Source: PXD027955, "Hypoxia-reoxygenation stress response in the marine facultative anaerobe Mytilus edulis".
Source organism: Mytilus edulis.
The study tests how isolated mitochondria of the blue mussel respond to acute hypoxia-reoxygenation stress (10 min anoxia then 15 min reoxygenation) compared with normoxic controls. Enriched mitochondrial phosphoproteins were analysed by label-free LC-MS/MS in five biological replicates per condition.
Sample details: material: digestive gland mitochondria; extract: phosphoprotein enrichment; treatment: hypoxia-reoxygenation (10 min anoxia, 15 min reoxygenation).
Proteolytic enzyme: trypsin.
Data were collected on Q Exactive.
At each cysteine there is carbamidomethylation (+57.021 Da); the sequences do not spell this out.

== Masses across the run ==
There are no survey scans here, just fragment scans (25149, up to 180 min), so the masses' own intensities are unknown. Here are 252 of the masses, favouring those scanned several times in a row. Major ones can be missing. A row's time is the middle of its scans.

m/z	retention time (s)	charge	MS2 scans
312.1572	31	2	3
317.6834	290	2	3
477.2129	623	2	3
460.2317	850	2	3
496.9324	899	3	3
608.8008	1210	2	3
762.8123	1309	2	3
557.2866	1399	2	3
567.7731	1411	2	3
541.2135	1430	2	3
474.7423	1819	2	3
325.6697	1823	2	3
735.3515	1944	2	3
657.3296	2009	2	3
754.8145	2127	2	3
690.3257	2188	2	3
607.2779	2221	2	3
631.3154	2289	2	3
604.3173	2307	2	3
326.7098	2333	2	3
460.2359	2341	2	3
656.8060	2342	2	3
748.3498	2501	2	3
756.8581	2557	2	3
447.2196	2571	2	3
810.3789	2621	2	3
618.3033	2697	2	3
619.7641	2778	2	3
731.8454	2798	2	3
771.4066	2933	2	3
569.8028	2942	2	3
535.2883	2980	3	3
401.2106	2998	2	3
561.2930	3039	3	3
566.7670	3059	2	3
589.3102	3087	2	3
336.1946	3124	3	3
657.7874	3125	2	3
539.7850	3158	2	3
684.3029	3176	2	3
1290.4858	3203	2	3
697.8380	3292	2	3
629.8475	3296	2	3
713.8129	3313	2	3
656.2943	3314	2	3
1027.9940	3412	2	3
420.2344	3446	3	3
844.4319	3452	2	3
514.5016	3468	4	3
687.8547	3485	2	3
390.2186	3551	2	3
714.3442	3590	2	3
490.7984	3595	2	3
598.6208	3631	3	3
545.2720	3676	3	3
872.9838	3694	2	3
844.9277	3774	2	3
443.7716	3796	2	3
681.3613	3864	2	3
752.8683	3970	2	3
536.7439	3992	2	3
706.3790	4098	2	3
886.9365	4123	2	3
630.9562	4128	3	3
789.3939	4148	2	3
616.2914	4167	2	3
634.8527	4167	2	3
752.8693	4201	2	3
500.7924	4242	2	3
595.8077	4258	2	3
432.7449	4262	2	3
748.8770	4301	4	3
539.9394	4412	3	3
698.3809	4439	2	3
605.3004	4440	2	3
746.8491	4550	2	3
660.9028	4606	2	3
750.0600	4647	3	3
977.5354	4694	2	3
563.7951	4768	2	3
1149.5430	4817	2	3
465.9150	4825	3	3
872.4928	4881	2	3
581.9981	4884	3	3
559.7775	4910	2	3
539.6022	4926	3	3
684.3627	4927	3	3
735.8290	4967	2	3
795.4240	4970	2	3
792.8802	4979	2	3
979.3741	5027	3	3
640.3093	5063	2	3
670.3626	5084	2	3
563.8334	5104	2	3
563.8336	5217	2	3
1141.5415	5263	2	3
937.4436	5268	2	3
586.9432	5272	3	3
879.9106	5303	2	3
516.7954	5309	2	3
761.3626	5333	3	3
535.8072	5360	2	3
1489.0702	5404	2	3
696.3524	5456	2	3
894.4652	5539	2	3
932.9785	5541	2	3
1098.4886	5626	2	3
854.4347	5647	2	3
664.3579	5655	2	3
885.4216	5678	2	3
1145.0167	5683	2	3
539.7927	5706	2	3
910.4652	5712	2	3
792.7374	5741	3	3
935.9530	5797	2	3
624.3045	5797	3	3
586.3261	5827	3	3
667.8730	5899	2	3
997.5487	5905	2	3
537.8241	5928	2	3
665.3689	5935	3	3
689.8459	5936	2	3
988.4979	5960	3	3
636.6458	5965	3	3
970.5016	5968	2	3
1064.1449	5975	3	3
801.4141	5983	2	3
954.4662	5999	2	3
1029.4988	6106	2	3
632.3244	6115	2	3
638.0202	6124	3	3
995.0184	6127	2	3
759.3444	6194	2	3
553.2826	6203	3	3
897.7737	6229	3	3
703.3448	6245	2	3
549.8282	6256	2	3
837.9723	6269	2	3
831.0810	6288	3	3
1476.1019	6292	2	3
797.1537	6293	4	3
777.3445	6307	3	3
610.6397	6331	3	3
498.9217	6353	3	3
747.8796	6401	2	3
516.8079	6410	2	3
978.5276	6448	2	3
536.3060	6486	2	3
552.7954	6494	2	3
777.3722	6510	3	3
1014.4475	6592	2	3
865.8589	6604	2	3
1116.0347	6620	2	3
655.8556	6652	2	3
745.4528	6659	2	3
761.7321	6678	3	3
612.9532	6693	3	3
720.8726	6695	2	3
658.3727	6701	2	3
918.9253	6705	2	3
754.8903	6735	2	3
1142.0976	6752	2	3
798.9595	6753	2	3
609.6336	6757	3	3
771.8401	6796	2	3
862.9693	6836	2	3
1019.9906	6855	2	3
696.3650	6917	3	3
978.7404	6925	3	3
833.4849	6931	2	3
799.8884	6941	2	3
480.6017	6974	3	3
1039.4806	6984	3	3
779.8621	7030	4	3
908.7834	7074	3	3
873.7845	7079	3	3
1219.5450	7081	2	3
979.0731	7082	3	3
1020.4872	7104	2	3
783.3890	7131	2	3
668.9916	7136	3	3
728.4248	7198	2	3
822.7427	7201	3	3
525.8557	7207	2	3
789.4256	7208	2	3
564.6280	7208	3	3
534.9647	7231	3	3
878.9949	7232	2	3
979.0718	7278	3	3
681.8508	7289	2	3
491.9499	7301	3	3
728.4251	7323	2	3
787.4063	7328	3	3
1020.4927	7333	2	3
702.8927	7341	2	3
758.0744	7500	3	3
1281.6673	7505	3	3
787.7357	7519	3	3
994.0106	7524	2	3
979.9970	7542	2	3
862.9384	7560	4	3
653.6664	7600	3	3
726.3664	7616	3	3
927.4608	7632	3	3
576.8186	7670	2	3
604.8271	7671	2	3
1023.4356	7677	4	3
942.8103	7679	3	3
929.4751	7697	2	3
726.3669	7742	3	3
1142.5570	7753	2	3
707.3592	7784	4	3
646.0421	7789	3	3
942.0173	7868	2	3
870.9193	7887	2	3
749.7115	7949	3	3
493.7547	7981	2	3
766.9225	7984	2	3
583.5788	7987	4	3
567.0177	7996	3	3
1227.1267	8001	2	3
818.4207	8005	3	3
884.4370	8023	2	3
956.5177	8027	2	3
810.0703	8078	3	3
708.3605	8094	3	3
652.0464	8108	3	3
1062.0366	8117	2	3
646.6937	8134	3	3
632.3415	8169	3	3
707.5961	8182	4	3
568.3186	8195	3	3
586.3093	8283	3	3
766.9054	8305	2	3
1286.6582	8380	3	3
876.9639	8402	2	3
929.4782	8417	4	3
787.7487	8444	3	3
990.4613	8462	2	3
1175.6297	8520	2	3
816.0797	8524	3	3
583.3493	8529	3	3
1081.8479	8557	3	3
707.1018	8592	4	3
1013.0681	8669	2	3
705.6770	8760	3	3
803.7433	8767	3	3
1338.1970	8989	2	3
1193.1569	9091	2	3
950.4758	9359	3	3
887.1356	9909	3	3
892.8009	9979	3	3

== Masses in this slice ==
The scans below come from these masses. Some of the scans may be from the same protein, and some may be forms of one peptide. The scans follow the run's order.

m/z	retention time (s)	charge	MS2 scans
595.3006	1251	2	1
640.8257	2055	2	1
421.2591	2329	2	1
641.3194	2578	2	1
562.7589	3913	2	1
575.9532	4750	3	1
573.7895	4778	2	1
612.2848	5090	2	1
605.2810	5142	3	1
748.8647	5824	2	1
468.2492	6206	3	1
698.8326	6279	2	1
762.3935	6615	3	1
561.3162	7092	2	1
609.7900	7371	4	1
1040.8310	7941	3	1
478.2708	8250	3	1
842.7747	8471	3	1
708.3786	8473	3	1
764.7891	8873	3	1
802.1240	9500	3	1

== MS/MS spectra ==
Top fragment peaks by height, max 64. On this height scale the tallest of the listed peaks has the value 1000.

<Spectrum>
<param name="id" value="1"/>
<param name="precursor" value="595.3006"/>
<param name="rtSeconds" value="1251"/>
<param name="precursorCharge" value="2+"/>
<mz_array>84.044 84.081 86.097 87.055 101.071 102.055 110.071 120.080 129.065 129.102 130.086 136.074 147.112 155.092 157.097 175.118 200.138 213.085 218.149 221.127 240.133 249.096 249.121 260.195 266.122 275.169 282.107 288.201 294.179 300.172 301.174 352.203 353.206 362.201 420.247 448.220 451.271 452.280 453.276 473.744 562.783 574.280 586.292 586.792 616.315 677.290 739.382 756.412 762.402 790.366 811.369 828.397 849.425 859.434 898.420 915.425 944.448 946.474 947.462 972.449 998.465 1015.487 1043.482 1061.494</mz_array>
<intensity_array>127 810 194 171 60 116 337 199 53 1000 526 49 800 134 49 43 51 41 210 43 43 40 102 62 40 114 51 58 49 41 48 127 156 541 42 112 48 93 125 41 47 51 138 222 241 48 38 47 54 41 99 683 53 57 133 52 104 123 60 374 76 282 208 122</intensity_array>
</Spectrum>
Fragment assignments: 84.044 -> imm(Q-NH3), 84.081 -> imm(K-NH3), 101.071 -> imm(Q), 120.080 -> imm(F), 129.065 -> internal GA, 129.102 -> y1-H2O, 130.086 -> y1-NH3, 147.112 -> y1, 200.138 -> y2-H2O, 213.085 -> internal PD, 218.149 -> y2, 275.169 -> y3, 362.201 -> y4, 574.280 -> y6, 586.292 -> prec-H2O 2+, 586.792 -> prec-NH3 2+, 616.315 -> b5, 790.366 -> y8-H2O, 811.369 -> b7-NH3, 828.397 -> b7, 915.425 -> b8, 944.448 -> a9, 972.449 -> b9, 1015.487 -> y10-H2O, 1043.482 -> b10
Possible identities:
- RPQFSPDSGAK | 0.99

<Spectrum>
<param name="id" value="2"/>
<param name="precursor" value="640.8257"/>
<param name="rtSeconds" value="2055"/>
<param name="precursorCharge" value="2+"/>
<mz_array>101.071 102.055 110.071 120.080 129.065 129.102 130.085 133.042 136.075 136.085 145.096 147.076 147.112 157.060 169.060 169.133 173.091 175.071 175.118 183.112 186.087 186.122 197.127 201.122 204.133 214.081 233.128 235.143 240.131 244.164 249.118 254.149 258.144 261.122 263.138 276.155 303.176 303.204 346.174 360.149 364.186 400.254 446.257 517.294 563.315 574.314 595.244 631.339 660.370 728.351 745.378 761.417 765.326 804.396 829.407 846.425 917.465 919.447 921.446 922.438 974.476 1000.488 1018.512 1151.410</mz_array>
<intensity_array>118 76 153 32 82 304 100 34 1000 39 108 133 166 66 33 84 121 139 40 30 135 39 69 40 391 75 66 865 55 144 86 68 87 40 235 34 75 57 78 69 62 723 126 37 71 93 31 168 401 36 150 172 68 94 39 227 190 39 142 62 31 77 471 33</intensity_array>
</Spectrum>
Fragment assignments: 101.071 -> internal GA-CO, 102.055 -> imm(E), 129.065 -> internal GA, 129.102 -> y1-H2O, 130.085 -> y1-NH3, 136.075 -> imm(Y), 145.096 -> internal TA-CO, 147.112 -> y1, 173.091 -> internal TA, 183.112 -> internal VT-H2O, 186.087 -> internal GGA, 201.122 -> internal VT, 235.143 -> a2, 258.144 -> y2-H2O, 263.138 -> b2, 276.155 -> y2, 346.174 -> b3-H2O, 364.186 -> b3, 446.257 -> y4, 517.294 -> y5, 574.314 -> y6, 631.339 -> y7, 728.351 -> y8-NH3, 745.378 -> y8, 829.407 -> y9-NH3, 846.425 -> y9, 917.465 -> y10, 1000.488 -> y11-H2O, 1018.512 -> y11
Possible identities:
- YVTATNGGAGIEK | 0.99

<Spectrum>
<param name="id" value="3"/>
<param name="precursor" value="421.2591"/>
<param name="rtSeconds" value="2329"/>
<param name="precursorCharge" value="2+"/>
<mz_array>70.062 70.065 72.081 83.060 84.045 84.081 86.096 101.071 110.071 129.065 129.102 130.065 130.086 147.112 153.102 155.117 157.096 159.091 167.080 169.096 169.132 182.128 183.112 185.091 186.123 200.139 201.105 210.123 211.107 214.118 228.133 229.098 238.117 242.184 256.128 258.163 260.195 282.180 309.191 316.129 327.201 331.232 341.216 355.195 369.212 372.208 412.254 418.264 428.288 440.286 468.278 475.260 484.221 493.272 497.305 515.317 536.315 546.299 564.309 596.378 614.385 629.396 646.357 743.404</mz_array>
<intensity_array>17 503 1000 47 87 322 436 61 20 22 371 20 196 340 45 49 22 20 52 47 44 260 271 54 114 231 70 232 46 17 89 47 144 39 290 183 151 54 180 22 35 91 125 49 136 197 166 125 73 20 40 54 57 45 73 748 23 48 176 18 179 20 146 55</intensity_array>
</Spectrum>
Fragment assignments: 70.065 -> imm(P), 72.081 -> imm(V), 84.045 -> imm(Q-NH3), 84.081 -> imm(K-NH3), 86.096 -> imm(L/I), 101.071 -> a1, 129.102 -> y1-H2O, 130.086 -> y1-NH3, 147.112 -> y1, 157.096 -> internal PS-CO, 167.080 -> internal PS-H2O, 185.091 -> internal PS, 200.139 -> a2, 210.123 -> b2-H2O, 211.107 -> b2-NH3, 228.133 -> b2, 238.117 -> internal PSA-H2O, 242.184 -> y2-H2O, 256.128 -> internal PSA, 258.163 -> y5 2+, 260.195 -> y2, 309.191 -> b3-H2O, 327.201 -> b3, 331.232 -> y3, 355.195 -> internal VPSA, 369.212 -> internal PSAL, 412.254 -> prec-H2O 2+, 418.264 -> y4, 493.272 -> b5-H2O, 497.305 -> y5-H2O, 515.317 -> y5, 564.309 -> b6-H2O, 596.378 -> y6-H2O, 614.385 -> y6
Possible identities:
- QVVPSALK | 0.99

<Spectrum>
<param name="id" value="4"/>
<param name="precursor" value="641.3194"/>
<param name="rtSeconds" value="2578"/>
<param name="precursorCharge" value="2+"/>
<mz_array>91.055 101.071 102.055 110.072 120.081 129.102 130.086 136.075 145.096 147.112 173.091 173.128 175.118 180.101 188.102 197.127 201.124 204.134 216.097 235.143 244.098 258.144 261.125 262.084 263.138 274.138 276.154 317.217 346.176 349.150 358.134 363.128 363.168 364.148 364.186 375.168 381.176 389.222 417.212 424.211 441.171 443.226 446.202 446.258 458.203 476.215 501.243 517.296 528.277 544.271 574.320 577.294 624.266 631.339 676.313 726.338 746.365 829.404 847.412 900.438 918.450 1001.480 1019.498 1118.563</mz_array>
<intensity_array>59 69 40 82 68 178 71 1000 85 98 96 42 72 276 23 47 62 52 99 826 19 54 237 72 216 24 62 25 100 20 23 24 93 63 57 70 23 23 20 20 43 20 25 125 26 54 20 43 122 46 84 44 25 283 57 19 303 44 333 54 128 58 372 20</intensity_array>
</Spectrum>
Relative to scan 2, the neutral mass is about 0.99 Da heavier. Recurring here: scan 2's b2, b3, y1, y2, y4, y5, y6 and y7. Moved by the same mass: scan 2's y8 to 746.365, y9 to 847.412, y10 to 918.450, y11 to 1019.498.
Fragment assignments: 102.055 -> imm(E), 129.102 -> y1-H2O, 130.086 -> y1-NH3, 136.075 -> imm(Y), 145.096 -> internal TA-CO, 147.112 -> y1, 173.091 -> internal TA, 173.128 -> internal VT-CO, 201.124 -> internal VT, 235.143 -> a2, 258.144 -> y2-H2O, 263.138 -> b2, 274.138 -> internal TAT, 276.154 -> y2, 346.176 -> b3-H2O, 364.186 -> b3, 417.212 -> b4-H2O, 424.211 -> y9 2+, 446.258 -> y4, 501.243 -> y11-H2O 2+, 517.296 -> y5, 574.320 -> y6, 631.339 -> y7, 746.365 -> y8, 829.404 -> y9-H2O, 847.412 -> y9, 900.438 -> y10-H2O, 918.450 -> y10, 1001.480 -> y11-H2O, 1019.498 -> y11, 1118.563 -> y12
Possible identities:
- YVTATN(deam)GGAGIEK | 0.99

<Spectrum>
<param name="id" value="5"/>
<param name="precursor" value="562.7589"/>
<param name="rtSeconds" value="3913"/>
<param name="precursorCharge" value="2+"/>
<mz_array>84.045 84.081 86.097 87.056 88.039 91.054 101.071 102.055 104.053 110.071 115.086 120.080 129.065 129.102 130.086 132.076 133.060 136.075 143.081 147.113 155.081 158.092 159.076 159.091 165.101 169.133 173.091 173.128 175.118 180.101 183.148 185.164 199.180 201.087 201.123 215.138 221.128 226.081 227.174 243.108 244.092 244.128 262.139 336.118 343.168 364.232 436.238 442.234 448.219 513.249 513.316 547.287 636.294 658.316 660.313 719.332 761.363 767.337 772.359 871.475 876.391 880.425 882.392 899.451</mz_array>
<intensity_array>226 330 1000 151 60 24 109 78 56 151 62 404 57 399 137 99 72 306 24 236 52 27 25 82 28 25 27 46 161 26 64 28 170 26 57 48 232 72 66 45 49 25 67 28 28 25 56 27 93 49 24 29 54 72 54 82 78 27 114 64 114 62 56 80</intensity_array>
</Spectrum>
Fragment assignments: 84.045 -> imm(Q-NH3), 84.081 -> imm(K-NH3), 87.056 -> a1, 88.039 -> imm(D), 101.071 -> imm(Q), 129.102 -> y1-H2O, 130.086 -> y1-NH3, 136.075 -> imm(Y), 147.113 -> y1, 159.091 -> imm(W), 226.081 -> b2-NH3, 243.108 -> b2, 244.128 -> y2-H2O, 262.139 -> y2, 336.118 -> internal YGD, 448.219 -> y3, 547.287 -> y4, 719.332 -> y6, 882.392 -> y7
Possible identities:
- NQYGDVWDK | 0.90

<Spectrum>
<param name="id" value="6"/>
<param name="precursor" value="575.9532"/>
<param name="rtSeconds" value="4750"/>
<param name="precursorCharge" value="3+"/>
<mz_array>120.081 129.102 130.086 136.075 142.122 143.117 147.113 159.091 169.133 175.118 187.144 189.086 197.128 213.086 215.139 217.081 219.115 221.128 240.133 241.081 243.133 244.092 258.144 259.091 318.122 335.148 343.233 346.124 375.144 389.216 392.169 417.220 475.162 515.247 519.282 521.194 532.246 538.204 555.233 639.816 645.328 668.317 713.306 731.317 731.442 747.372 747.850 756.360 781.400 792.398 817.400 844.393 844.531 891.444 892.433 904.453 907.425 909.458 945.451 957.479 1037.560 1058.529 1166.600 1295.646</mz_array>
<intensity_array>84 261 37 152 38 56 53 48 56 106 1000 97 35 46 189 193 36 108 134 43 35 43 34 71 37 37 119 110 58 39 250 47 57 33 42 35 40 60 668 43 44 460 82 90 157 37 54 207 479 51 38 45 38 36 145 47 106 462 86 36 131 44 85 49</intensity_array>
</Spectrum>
Fragment assignments: 136.075 -> imm(Y), 175.118 -> y1, 187.144 -> a2, 189.086 -> internal SE-CO, 197.128 -> b2-H2O, 215.139 -> b2, 217.081 -> internal SE, 240.133 -> internal EK-H2O, 241.081 -> internal EE-H2O, 258.144 -> internal EK, 259.091 -> internal EE, 318.122 -> y2-NH3, 335.148 -> y2, 346.124 -> internal SEE, 375.144 -> y3-NH3, 392.169 -> y3, 475.162 -> internal SEEE, 515.247 -> internal EEKQ, 519.282 -> y8 2+, 538.204 -> y4-NH3, 555.233 -> y4, 639.816 -> y10-NH3 2+, 668.317 -> y5, 747.850 -> y12-NH3 2+, 756.360 -> y12 2+, 781.400 -> y6, 817.400 -> b7, 892.433 -> y7-NH3, 909.458 -> y7, 945.451 -> b8, 1037.560 -> y8, 1058.529 -> b9, 1166.600 -> y9, 1295.646 -> y10
Possible identities:
- TLSEEEKQLLYGCR | 0.99

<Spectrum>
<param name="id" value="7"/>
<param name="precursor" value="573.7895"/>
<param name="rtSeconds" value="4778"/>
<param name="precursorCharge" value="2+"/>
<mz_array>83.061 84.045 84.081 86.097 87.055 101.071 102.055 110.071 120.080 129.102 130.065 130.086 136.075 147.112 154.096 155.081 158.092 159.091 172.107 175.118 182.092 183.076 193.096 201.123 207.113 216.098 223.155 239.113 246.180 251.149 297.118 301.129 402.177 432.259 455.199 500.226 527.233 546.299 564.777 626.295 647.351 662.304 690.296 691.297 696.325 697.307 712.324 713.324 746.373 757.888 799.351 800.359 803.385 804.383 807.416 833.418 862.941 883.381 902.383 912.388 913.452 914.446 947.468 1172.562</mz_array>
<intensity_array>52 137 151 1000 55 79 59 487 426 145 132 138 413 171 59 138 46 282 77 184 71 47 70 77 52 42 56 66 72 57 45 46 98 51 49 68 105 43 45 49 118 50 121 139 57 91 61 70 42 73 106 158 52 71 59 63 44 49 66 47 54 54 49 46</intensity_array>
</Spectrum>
Fragment assignments: 84.045 -> imm(Q-NH3), 84.081 -> imm(K-NH3), 87.055 -> imm(N), 101.071 -> a1, 129.102 -> y1-H2O, 130.086 -> y1-NH3, 147.112 -> y1, 159.091 -> imm(W), 172.107 -> a2, 182.092 -> b2-H2O, 183.076 -> b2-NH3, 246.180 -> y2, 297.118 -> b3-NH3, 402.177 -> internal NWT, 432.259 -> y3, 500.226 -> b4, 546.299 -> y4, 564.777 -> prec-H2O 2+, 647.351 -> y5, 697.307 -> b6-H2O, 833.418 -> y6, 883.381 -> b7-H2O, 947.468 -> y7
Possible identities:
- QANWTNWVK | 0.99
Further peaks fit a co-eluting peptide: HGQGFYLLSSSEYAR (3+, m/z 572.28): 175.118 -> y1, 527.233 -> b5, 690.296 -> b6, 712.324 -> y6, 799.351 -> y7, 803.385 -> b7

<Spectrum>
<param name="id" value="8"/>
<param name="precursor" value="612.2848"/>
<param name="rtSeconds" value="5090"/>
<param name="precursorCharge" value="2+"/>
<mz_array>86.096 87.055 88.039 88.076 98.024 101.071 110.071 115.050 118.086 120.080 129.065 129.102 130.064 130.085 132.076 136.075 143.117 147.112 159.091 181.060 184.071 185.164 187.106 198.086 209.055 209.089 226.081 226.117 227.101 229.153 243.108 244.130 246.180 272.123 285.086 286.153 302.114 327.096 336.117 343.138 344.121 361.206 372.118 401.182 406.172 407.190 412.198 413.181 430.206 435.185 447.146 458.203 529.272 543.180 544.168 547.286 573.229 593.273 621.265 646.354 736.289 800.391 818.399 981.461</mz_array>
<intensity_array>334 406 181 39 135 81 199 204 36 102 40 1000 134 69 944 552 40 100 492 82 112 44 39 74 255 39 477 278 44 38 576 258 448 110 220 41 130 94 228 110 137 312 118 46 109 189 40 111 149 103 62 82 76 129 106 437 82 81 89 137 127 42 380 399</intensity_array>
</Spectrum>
Relative to scan 5, this peptide measures about 99.05 Da heavier. The peaks in common include that scan's b2. Moved by the same mass: that scan's y4 to 646.354 (y5 here), y6 to 818.399 (y7 here), y7 to 981.461 (y8 here).
Fragment assignments: 87.055 -> a1, 88.039 -> imm(D), 101.071 -> imm(Q), 118.086 -> y1, 136.075 -> imm(Y), 159.091 -> imm(W), 226.081 -> b2-NH3, 229.153 -> y2-NH3, 243.108 -> b2, 246.180 -> y2, 272.123 -> internal GDV, 336.117 -> internal YGD, 361.206 -> y3, 401.182 -> internal DVW, 406.172 -> b3, 430.206 -> internal WDK, 435.185 -> internal YGDV, 458.203 -> internal GDVW, 529.272 -> y4-H2O, 547.286 -> y4, 646.354 -> y5, 800.391 -> y7-H2O, 818.399 -> y7, 981.461 -> y8
Possible identities:
- NQYGDVWDKV | 0.90

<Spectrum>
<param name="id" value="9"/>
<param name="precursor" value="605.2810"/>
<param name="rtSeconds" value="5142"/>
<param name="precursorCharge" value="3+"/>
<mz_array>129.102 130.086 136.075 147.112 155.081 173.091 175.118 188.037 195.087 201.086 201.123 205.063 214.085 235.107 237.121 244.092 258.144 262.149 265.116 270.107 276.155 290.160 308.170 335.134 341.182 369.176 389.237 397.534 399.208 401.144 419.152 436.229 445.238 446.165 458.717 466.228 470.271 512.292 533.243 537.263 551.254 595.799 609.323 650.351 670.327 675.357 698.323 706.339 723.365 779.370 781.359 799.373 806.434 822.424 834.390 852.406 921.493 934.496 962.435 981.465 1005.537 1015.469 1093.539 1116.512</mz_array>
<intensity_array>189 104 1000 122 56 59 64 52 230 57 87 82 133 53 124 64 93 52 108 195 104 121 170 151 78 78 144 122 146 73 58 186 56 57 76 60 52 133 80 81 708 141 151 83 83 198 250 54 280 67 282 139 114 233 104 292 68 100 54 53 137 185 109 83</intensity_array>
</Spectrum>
Fragment assignments: 129.102 -> y1-H2O, 130.086 -> y1-NH3, 136.075 -> imm(Y), 147.112 -> y1, 195.087 -> b2, 237.121 -> internal TY-CO, 244.092 -> internal QD, 258.144 -> y2-H2O, 265.116 -> internal TY, 276.155 -> y2, 290.160 -> b3-H2O, 308.170 -> b3, 335.134 -> internal NGY, 389.237 -> y3, 436.229 -> b4, 533.243 -> b5-H2O, 551.254 -> b5, 609.323 -> y5, 670.327 -> a6, 698.323 -> b6, 706.339 -> y6-NH3, 723.365 -> y6, 781.359 -> b7-H2O, 799.373 -> b7, 834.390 -> y7-H2O, 852.406 -> y7, 962.435 -> b8, 1015.469 -> y8, 1116.512 -> y9
Possible identities:
- HGIQDFTYENGYLEK | 0.90

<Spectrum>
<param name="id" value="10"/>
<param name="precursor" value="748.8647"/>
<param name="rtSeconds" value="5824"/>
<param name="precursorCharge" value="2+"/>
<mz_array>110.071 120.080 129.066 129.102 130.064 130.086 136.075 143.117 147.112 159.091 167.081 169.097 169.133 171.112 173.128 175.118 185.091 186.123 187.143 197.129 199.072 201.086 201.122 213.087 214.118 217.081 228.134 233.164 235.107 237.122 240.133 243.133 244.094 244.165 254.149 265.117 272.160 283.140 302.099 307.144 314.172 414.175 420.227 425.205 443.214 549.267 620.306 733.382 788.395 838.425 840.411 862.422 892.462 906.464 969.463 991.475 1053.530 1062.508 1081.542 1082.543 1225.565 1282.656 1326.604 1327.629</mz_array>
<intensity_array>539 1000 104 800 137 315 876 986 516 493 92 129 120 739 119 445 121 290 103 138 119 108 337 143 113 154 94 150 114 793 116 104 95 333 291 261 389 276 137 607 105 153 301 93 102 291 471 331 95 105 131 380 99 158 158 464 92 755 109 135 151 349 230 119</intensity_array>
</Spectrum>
Fragment assignments: 129.102 -> y1-H2O, 130.086 -> y1-NH3, 136.075 -> imm(Y), 143.117 -> a2, 147.112 -> y1, 171.112 -> b2, 173.128 -> internal VT-CO, 201.086 -> internal AE, 201.122 -> internal VT, 235.107 -> internal YA, 237.122 -> internal TY-CO, 243.133 -> internal EL, 244.165 -> a3, 254.149 -> b3-H2O, 265.117 -> internal TY, 272.160 -> b3, 307.144 -> y2, 314.172 -> internal ELA, 420.227 -> y3, 443.214 -> internal AEEL, 549.267 -> y4, 620.306 -> y5, 733.382 -> y6, 862.422 -> y7, 991.475 -> y8, 1062.508 -> y9, 1225.565 -> y10, 1326.604 -> y11
Possible identities:
- AVTYAEELAELCK | 0.99

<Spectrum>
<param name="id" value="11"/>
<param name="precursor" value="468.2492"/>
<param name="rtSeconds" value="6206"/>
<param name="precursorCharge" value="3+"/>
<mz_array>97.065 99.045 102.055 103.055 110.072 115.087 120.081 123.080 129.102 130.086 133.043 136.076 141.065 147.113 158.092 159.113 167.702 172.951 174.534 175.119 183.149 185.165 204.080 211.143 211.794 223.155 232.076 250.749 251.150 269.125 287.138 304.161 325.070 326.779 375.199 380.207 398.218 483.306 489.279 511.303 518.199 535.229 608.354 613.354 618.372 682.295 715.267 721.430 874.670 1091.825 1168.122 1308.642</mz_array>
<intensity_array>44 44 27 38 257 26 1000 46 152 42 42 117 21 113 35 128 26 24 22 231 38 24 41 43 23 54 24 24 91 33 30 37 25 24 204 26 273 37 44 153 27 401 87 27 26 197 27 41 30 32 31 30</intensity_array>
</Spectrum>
Fragment assignments: 102.055 -> imm(E), 110.072 -> imm(H), 120.081 -> imm(F), 133.043 -> imm(C(cam)), 158.092 -> y1-NH3, 175.119 -> y1, 183.149 -> internal LP-CO, 204.080 -> internal CA-CO, 211.143 -> internal LP, 223.155 -> internal LH-CO, 232.076 -> internal CA, 251.150 -> internal LH, 287.138 -> y2-NH3, 304.161 -> y2, 375.199 -> y3, 380.207 -> b3-H2O, 398.218 -> b3, 483.306 -> a4, 511.303 -> b4, 518.199 -> y4-NH3, 535.229 -> y4, 608.354 -> b5, 682.295 -> y5
Possible identities:
- FLHLPLFCAER | 0.99

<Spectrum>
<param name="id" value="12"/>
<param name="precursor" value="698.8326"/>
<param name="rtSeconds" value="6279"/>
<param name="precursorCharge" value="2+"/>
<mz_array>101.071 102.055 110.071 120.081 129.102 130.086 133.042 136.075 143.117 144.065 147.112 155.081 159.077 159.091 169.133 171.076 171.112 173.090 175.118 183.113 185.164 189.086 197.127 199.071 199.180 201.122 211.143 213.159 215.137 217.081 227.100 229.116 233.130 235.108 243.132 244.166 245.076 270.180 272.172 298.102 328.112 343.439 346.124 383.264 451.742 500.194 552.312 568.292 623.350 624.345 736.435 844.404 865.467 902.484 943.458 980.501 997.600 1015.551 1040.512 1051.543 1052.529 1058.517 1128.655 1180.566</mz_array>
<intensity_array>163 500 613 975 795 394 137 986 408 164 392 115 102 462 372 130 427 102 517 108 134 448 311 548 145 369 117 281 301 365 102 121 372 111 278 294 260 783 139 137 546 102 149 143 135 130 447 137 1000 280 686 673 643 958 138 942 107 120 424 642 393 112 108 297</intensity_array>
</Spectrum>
Fragment assignments: 102.055 -> imm(E), 136.075 -> imm(Y), 175.118 -> y1, 189.086 -> a2, 199.071 -> b2-H2O, 217.081 -> b2, 328.112 -> b3-H2O, 346.124 -> b3, 552.312 -> y4, 623.350 -> y5, 736.435 -> y6, 865.467 -> y7, 980.501 -> y8, 1051.543 -> y9, 1180.566 -> y10
Possible identities:
- DTEADELATYIR | 0.99

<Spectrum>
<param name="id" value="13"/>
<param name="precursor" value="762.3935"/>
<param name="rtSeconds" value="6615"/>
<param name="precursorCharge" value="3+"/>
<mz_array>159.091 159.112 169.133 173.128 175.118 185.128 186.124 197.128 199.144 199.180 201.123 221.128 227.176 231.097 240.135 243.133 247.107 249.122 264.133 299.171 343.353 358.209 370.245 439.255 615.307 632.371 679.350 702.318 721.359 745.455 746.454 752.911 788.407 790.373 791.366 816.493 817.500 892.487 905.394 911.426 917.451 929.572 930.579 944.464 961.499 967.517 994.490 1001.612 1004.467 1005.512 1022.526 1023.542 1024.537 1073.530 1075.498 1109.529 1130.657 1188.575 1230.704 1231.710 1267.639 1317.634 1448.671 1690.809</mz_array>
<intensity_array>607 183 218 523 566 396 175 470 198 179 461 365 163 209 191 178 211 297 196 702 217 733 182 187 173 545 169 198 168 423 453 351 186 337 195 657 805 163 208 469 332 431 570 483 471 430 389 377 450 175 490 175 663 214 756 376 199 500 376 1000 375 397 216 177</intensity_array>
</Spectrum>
Fragment assignments: 175.118 -> y1, 185.128 -> b2, 299.171 -> b3, 439.255 -> internal PVLE, 790.373 -> y6, 905.394 -> y7, 967.517 -> b9, 1004.467 -> y8, 1075.498 -> y9, 1188.575 -> y10, 1317.634 -> y11, 1448.671 -> y12, 1690.809 -> y14
Possible identities:
- LANVPVLEMEIAVDDENEKR as its M+1 isotope | 0.99

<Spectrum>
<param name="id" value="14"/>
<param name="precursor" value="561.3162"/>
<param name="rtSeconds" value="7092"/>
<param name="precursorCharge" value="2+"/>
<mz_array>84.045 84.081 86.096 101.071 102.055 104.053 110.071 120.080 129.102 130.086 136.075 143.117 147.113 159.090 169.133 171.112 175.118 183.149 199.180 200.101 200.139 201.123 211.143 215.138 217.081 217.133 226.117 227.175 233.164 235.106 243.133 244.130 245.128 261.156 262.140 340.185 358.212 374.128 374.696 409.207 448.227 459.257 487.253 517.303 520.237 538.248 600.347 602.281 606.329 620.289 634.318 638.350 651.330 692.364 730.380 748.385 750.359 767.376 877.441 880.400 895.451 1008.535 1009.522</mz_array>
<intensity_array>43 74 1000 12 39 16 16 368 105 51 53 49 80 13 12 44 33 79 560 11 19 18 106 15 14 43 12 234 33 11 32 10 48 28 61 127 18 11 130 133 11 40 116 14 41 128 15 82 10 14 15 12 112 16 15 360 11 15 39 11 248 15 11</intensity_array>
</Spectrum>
Fragment assignments: 84.045 -> imm(E-H2O), 84.081 -> imm(K-NH3), 86.096 -> imm(L/I), 102.055 -> imm(E), 120.080 -> imm(F), 129.102 -> y1-H2O, 130.086 -> y1-NH3, 147.113 -> y1, 183.149 -> internal PL-CO, 199.180 -> a2, 211.143 -> internal PL, 215.138 -> internal LE-CO, 217.133 -> internal FP-CO, 227.175 -> b2, 233.164 -> internal IF-CO, 243.133 -> internal LE, 244.130 -> y2-H2O, 245.128 -> internal FP, 261.156 -> internal IF, 262.140 -> y2, 340.185 -> internal PLE, 358.212 -> internal IFP, 374.696 -> y6 2+, 409.207 -> y3, 448.227 -> y7 2+, 487.253 -> internal FPLE, 520.237 -> y4-H2O, 538.248 -> y4, 602.281 -> internal PLEFD, 651.330 -> y5, 730.380 -> y6-H2O, 748.385 -> y6, 877.441 -> y7-H2O, 895.451 -> y7, 1008.535 -> y8
Possible identities:
- IIFPLEFDK | 0.99

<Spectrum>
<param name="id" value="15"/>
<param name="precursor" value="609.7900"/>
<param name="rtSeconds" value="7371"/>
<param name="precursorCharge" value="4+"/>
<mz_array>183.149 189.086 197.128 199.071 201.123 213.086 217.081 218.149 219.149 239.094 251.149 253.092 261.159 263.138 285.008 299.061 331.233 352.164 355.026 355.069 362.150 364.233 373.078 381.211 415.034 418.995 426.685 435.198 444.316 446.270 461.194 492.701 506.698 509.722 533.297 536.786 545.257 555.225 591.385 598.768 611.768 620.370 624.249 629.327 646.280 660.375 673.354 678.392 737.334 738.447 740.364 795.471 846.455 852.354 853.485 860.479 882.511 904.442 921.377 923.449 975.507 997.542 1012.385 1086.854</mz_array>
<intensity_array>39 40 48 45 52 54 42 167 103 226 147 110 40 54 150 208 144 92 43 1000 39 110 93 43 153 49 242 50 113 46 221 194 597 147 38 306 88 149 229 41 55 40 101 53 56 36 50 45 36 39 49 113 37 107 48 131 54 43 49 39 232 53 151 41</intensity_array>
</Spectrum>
Fragment assignments: 201.123 -> y2-NH3, 218.149 -> y2, 253.092 -> b2, 331.233 -> y3, 352.164 -> internal GFF, 426.685 -> b7 2+, 444.316 -> y4, 506.698 -> b8 2+, 555.225 -> b9 2+, 591.385 -> y5, 611.768 -> b10 2+, 624.249 -> b5, 646.280 -> b11-H2O 2+, 737.334 -> b6, 738.447 -> y6, 795.471 -> y7, 852.354 -> b7, 882.511 -> y8, 1012.385 -> b8
Possible identities:
- HDFSHLDCPLSEDSGFFILAK as its M+1 isotope | 0.99

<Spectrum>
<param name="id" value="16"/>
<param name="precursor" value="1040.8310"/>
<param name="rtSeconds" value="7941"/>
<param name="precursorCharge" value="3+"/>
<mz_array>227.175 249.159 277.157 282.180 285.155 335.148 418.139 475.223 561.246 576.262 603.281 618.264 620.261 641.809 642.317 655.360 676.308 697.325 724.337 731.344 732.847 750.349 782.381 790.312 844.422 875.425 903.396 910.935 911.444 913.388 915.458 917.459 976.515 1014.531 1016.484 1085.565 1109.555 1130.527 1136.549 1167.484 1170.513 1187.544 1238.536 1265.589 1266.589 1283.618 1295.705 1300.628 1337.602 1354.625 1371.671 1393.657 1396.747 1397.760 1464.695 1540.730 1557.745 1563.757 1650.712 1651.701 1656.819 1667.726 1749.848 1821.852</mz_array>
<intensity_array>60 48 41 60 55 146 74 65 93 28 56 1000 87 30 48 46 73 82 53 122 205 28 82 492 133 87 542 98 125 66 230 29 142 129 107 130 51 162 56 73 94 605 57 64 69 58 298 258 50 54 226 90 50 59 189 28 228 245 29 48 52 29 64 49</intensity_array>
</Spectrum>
Fragment assignments: 227.175 -> b2, 285.155 -> internal LGN, 335.148 -> y2, 418.139 -> internal CEQ, 561.246 -> y4, 618.264 -> y5, 641.809 -> y12-H2O 2+, 697.325 -> b12 2+, 724.337 -> b13-NH3 2+, 732.847 -> b13 2+, 782.381 -> b14 2+, 790.312 -> y7, 875.425 -> b15 2+, 903.396 -> y8, 910.935 -> b16 2+, 911.444 -> b16 2+ 13C, 976.515 -> b9, 1016.484 -> y9, 1109.555 -> b20 2+, 1130.527 -> y10, 1136.549 -> b10, 1170.513 -> y11-NH3, 1187.544 -> y11, 1265.589 -> b11, 1266.589 -> b11 13C, 1283.618 -> y12-NH3, 1300.628 -> y12, 1354.625 -> y13-NH3, 1371.671 -> y13, 1393.657 -> b12, 1464.695 -> b13, 1540.730 -> y14-NH3, 1557.745 -> y14, 1563.757 -> b14, 1656.819 -> y15, 1749.848 -> b15
Possible identities:
- LLSSPHQNVCEQAVWALGNIIGDGPECR | 0.90

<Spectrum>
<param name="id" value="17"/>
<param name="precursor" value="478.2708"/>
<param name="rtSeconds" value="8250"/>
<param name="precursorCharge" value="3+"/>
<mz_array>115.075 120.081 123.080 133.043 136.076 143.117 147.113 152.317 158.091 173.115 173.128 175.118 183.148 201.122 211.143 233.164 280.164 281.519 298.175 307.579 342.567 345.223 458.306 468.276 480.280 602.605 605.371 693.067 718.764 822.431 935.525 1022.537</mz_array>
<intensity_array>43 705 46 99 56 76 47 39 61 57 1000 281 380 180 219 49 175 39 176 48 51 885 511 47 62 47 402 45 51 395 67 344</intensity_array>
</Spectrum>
Fragment assignments: 120.081 -> imm(F), 133.043 -> imm(C(cam)), 158.091 -> y1-NH3, 173.115 -> y3 2+, 173.128 -> a2, 175.118 -> y1, 183.148 -> internal LP-CO, 201.122 -> b2, 211.143 -> internal LP, 280.164 -> b3-H2O, 298.175 -> b3, 345.223 -> y3, 458.306 -> y4, 468.276 -> internal PLSIG, 480.280 -> b5-H2O, 605.371 -> y5, 822.431 -> y7, 1022.537 -> y9
Possible identities:
- SLPLSIGCFIGLR | 0.99

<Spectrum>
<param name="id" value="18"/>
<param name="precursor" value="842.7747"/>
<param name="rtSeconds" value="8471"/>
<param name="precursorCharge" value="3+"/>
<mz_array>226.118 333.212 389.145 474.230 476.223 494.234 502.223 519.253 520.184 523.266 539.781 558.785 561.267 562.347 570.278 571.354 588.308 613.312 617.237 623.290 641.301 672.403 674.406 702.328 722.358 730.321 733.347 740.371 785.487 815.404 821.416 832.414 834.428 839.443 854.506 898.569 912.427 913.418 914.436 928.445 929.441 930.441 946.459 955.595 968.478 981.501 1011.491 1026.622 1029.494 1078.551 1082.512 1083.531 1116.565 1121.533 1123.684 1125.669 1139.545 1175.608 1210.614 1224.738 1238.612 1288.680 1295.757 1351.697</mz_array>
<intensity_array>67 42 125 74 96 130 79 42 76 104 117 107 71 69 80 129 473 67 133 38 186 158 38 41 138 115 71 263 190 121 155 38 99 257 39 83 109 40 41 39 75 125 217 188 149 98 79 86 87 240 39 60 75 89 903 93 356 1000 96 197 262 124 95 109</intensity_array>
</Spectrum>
Fragment assignments: 333.212 -> y3, 389.145 -> internal CDL, 476.223 -> b4-H2O, 494.234 -> b4, 520.184 -> internal PFCD, 539.781 -> y9 2+, 561.267 -> b10-H2O 2+, 570.278 -> b10 2+, 588.308 -> y10 2+, 617.237 -> internal PPFCD, 623.290 -> b5-H2O, 641.301 -> b5, 674.406 -> y6, 722.358 -> b6-H2O, 730.321 -> internal PPFCDL, 740.371 -> b6, 834.428 -> y7, 839.443 -> b7, 968.478 -> b8, 981.501 -> y8, 1078.551 -> y9, 1082.512 -> b9, 1121.533 -> b10-H2O, 1139.545 -> b10, 1175.608 -> y10, 1210.614 -> a11, 1238.612 -> b11, 1288.680 -> y11, 1351.697 -> b12
Possible identities:
- EQVHFVVENGVIPPFCDLLSVK | 0.99

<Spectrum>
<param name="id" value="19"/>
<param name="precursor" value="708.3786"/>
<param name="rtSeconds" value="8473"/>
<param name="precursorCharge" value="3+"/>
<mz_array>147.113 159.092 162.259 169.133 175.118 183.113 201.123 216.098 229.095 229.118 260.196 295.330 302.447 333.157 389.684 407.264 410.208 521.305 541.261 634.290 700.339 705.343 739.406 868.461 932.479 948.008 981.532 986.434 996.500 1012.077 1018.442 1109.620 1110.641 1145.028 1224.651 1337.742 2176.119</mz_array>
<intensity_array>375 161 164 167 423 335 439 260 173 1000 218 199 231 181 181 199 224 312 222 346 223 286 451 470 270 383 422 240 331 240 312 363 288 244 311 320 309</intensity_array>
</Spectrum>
Fragment assignments: 147.113 -> y1, 201.123 -> a2, 216.098 -> internal TN, 229.095 -> internal GNG, 229.118 -> b2, 260.196 -> y2, 333.157 -> internal FAN, 407.264 -> y3, 521.305 -> y4, 739.406 -> y6, 868.461 -> y7, 981.532 -> y8, 996.500 -> y18-NH3 2+, 1109.620 -> y9, 1224.651 -> y10, 1337.742 -> y11
Possible identities:
- IDTNGNGLLDKLEFANFLK as its M+1 isotope | 0.60
- IDTN(deam)GNGLLDKLEFANFLK | 0.25
- IDTNGN(deam)GLLDKLEFANFLK | 0.15
Either deamidation, or the instrument picked a heavier isotope.

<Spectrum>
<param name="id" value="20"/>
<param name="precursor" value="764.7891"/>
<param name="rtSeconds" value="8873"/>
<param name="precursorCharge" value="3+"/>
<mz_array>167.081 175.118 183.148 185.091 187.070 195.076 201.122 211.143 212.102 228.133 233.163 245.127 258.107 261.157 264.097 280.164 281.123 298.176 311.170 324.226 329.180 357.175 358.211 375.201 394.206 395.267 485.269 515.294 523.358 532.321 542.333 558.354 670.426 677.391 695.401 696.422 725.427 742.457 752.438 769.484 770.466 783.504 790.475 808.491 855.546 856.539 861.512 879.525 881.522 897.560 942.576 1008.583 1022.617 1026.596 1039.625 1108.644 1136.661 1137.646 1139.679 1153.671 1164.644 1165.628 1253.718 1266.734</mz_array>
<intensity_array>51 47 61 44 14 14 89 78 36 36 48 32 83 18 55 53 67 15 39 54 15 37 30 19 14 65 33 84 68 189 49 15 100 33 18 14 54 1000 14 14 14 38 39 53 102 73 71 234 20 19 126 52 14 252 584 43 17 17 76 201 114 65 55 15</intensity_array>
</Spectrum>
Fragment assignments: 167.081 -> internal PS-H2O, 175.118 -> y1, 183.148 -> internal PL-CO, 185.091 -> internal PS, 187.070 -> b2, 201.122 -> internal SI, 211.143 -> internal PL, 212.102 -> internal NP, 228.133 -> internal IN, 233.163 -> internal FI-CO, 245.127 -> internal PF, 258.107 -> b3, 261.157 -> internal FI, 280.164 -> internal PSI-H2O, 298.176 -> internal PSI, 324.226 -> internal PLL, 329.180 -> a4, 357.175 -> b4, 358.211 -> internal LPF, 375.201 -> internal FIN, 395.267 -> internal PLLA, 485.269 -> b5, 515.294 -> y4-NH3, 532.321 -> y4, 542.333 -> internal PLLAF, 677.391 -> b7-H2O, 695.401 -> b7, 725.427 -> y6-NH3, 742.457 -> y6, 790.475 -> b8-H2O, 808.491 -> b8, 855.546 -> y7, 861.512 -> b9-H2O, 879.525 -> b9, 942.576 -> y8, 1008.583 -> b10-H2O, 1026.596 -> b10, 1039.625 -> y9, 1139.679 -> b11, 1153.671 -> y10, 1253.718 -> b12
Possible identities:
- EGAVKPLLAFINPSIPLPFLR | 0.99

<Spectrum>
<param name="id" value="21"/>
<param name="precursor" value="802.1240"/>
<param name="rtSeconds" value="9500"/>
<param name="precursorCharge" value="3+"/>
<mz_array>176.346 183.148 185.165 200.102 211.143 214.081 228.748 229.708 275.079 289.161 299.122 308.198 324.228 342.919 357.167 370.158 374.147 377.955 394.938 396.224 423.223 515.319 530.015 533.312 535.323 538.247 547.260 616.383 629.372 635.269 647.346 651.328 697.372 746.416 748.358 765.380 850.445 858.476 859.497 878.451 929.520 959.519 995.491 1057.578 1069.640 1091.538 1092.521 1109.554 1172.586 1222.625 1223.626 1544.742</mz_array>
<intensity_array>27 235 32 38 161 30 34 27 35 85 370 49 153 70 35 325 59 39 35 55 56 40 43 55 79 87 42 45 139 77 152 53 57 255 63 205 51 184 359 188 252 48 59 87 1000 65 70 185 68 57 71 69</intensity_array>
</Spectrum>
Fragment assignments: 183.148 -> internal PI-CO, 211.143 -> internal PI, 275.079 -> internal NC, 308.198 -> internal PPI, 324.228 -> internal ILP, 374.147 -> internal VNC, 423.223 -> internal PPID, 533.312 -> y4, 535.323 -> y9 2+, 538.247 -> internal PPIDD, 635.269 -> b6-NH3, 647.346 -> y5, 651.328 -> internal PPIDDL, 746.416 -> y6, 748.358 -> b7-NH3, 765.380 -> b7, 859.497 -> y7, 878.451 -> b8, 1069.640 -> y9, 1091.538 -> b11-H2O, 1092.521 -> b11-NH3, 1109.554 -> b11, 1222.625 -> b12, 1223.626 -> b12 13C
Possible identities:
- NPPIDDLISSGILPILVNCLLK | 0.90

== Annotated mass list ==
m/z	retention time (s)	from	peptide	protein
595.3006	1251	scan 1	RPQFSPDSGAK	OCIA domain-containing protein (A0A8S3R6L1)
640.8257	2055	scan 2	YVTATNGGAGIEK	SWAP70 (A0A8S3U3N0)
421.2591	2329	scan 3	QVVPSALK	RpL13A
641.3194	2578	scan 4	YVTATN(deam)GGAGIEK	SWAP70 (A0A8S3U3N0)
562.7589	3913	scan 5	NQYGDVWDK	OCIA domain-containing protein (A0A8S3R6L1)
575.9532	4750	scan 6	TLSEEEKQLLYGCR	OCIA domain-containing protein (A0A8S3R6L1)
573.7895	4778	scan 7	QANWTNWVK	SWAP70 (A0A8S3U3N0)
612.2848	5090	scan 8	NQYGDVWDKV	OCIA domain-containing protein (A0A8S3R6L1)
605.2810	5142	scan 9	HGIQDFTYENGYLEK	SWAP70 (A0A8S3U3N0)
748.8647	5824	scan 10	AVTYAEELAELCK	Signal recognition particle subunit SRP68 (A0A8S3PSR4)
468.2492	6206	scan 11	FLHLPLFCAER	Signal recognition particle subunit SRP68 (A0A8S3PSR4)
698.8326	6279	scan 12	DTEADELATYIR	SWAP70 (A0A8S3U3N0)
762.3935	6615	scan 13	LANVPVLEMEIAVDDENEKR as its M+1 isotope	SWAP70 (A0A8S3U3N0)
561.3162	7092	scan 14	IIFPLEFDK	SWAP70 (A0A8S3U3N0)
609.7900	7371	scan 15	HDFSHLDCPLSEDSGFFILAK as its M+1 isotope	SWAP70 (A0A8S3U3N0)
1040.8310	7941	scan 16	LLSSPHQNVCEQAVWALGNIIGDGPECR	Importin subunit alpha (A0A8S3VH45)
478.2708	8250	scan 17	SLPLSIGCFIGLR	OCIA domain-containing protein (A0A8S3R6L1)
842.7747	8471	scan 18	EQVHFVVENGVIPPFCDLLSVK	Importin subunit alpha (A0A8S3VH45)
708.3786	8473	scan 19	IDTNGNGLLDKLEFANFLK as its M+1 isotope (uncertain)	SWAP70 (A0A8S3U3N0)
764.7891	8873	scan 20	EGAVKPLLAFINPSIPLPFLR	Importin subunit alpha (A0A8S3VH45)
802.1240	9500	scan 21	NPPIDDLISSGILPILVNCLLK	Importin subunit alpha (A0A8S3VH45)

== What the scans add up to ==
- Scans 1, 5, 6, 8 and 17: 5 peptides of OCIA domain-containing protein (MEDL_19225, A0A8S3R6L1). These scans cover residues 50-63, 71-83 and 270-290 of its 290 residues.
- Scans 2, 4, 7, 9, 12, 13, 14, 15 and 19: 8 peptides of SWAP70 (MEDL_50662, A0A8S3U3N0). These scans cover residues 232-240, 302-321, 431-449, 565-576, 649-657 and 690-738 of its 1497 residues.
- Scans 10 and 11: 2 peptides of Signal recognition particle subunit SRP68 (MEDL_1877, A0A8S3PSR4). These scans cover residues 100-110 and 139-151 of its 602 residues.
- Scans 16, 18, 20 and 21: 4 peptides of Importin subunit alpha (MEDL_68269, A0A8S3VH45). These scans cover residues 103-124, 164-191, 197-217 and 401-422 of its 518 residues.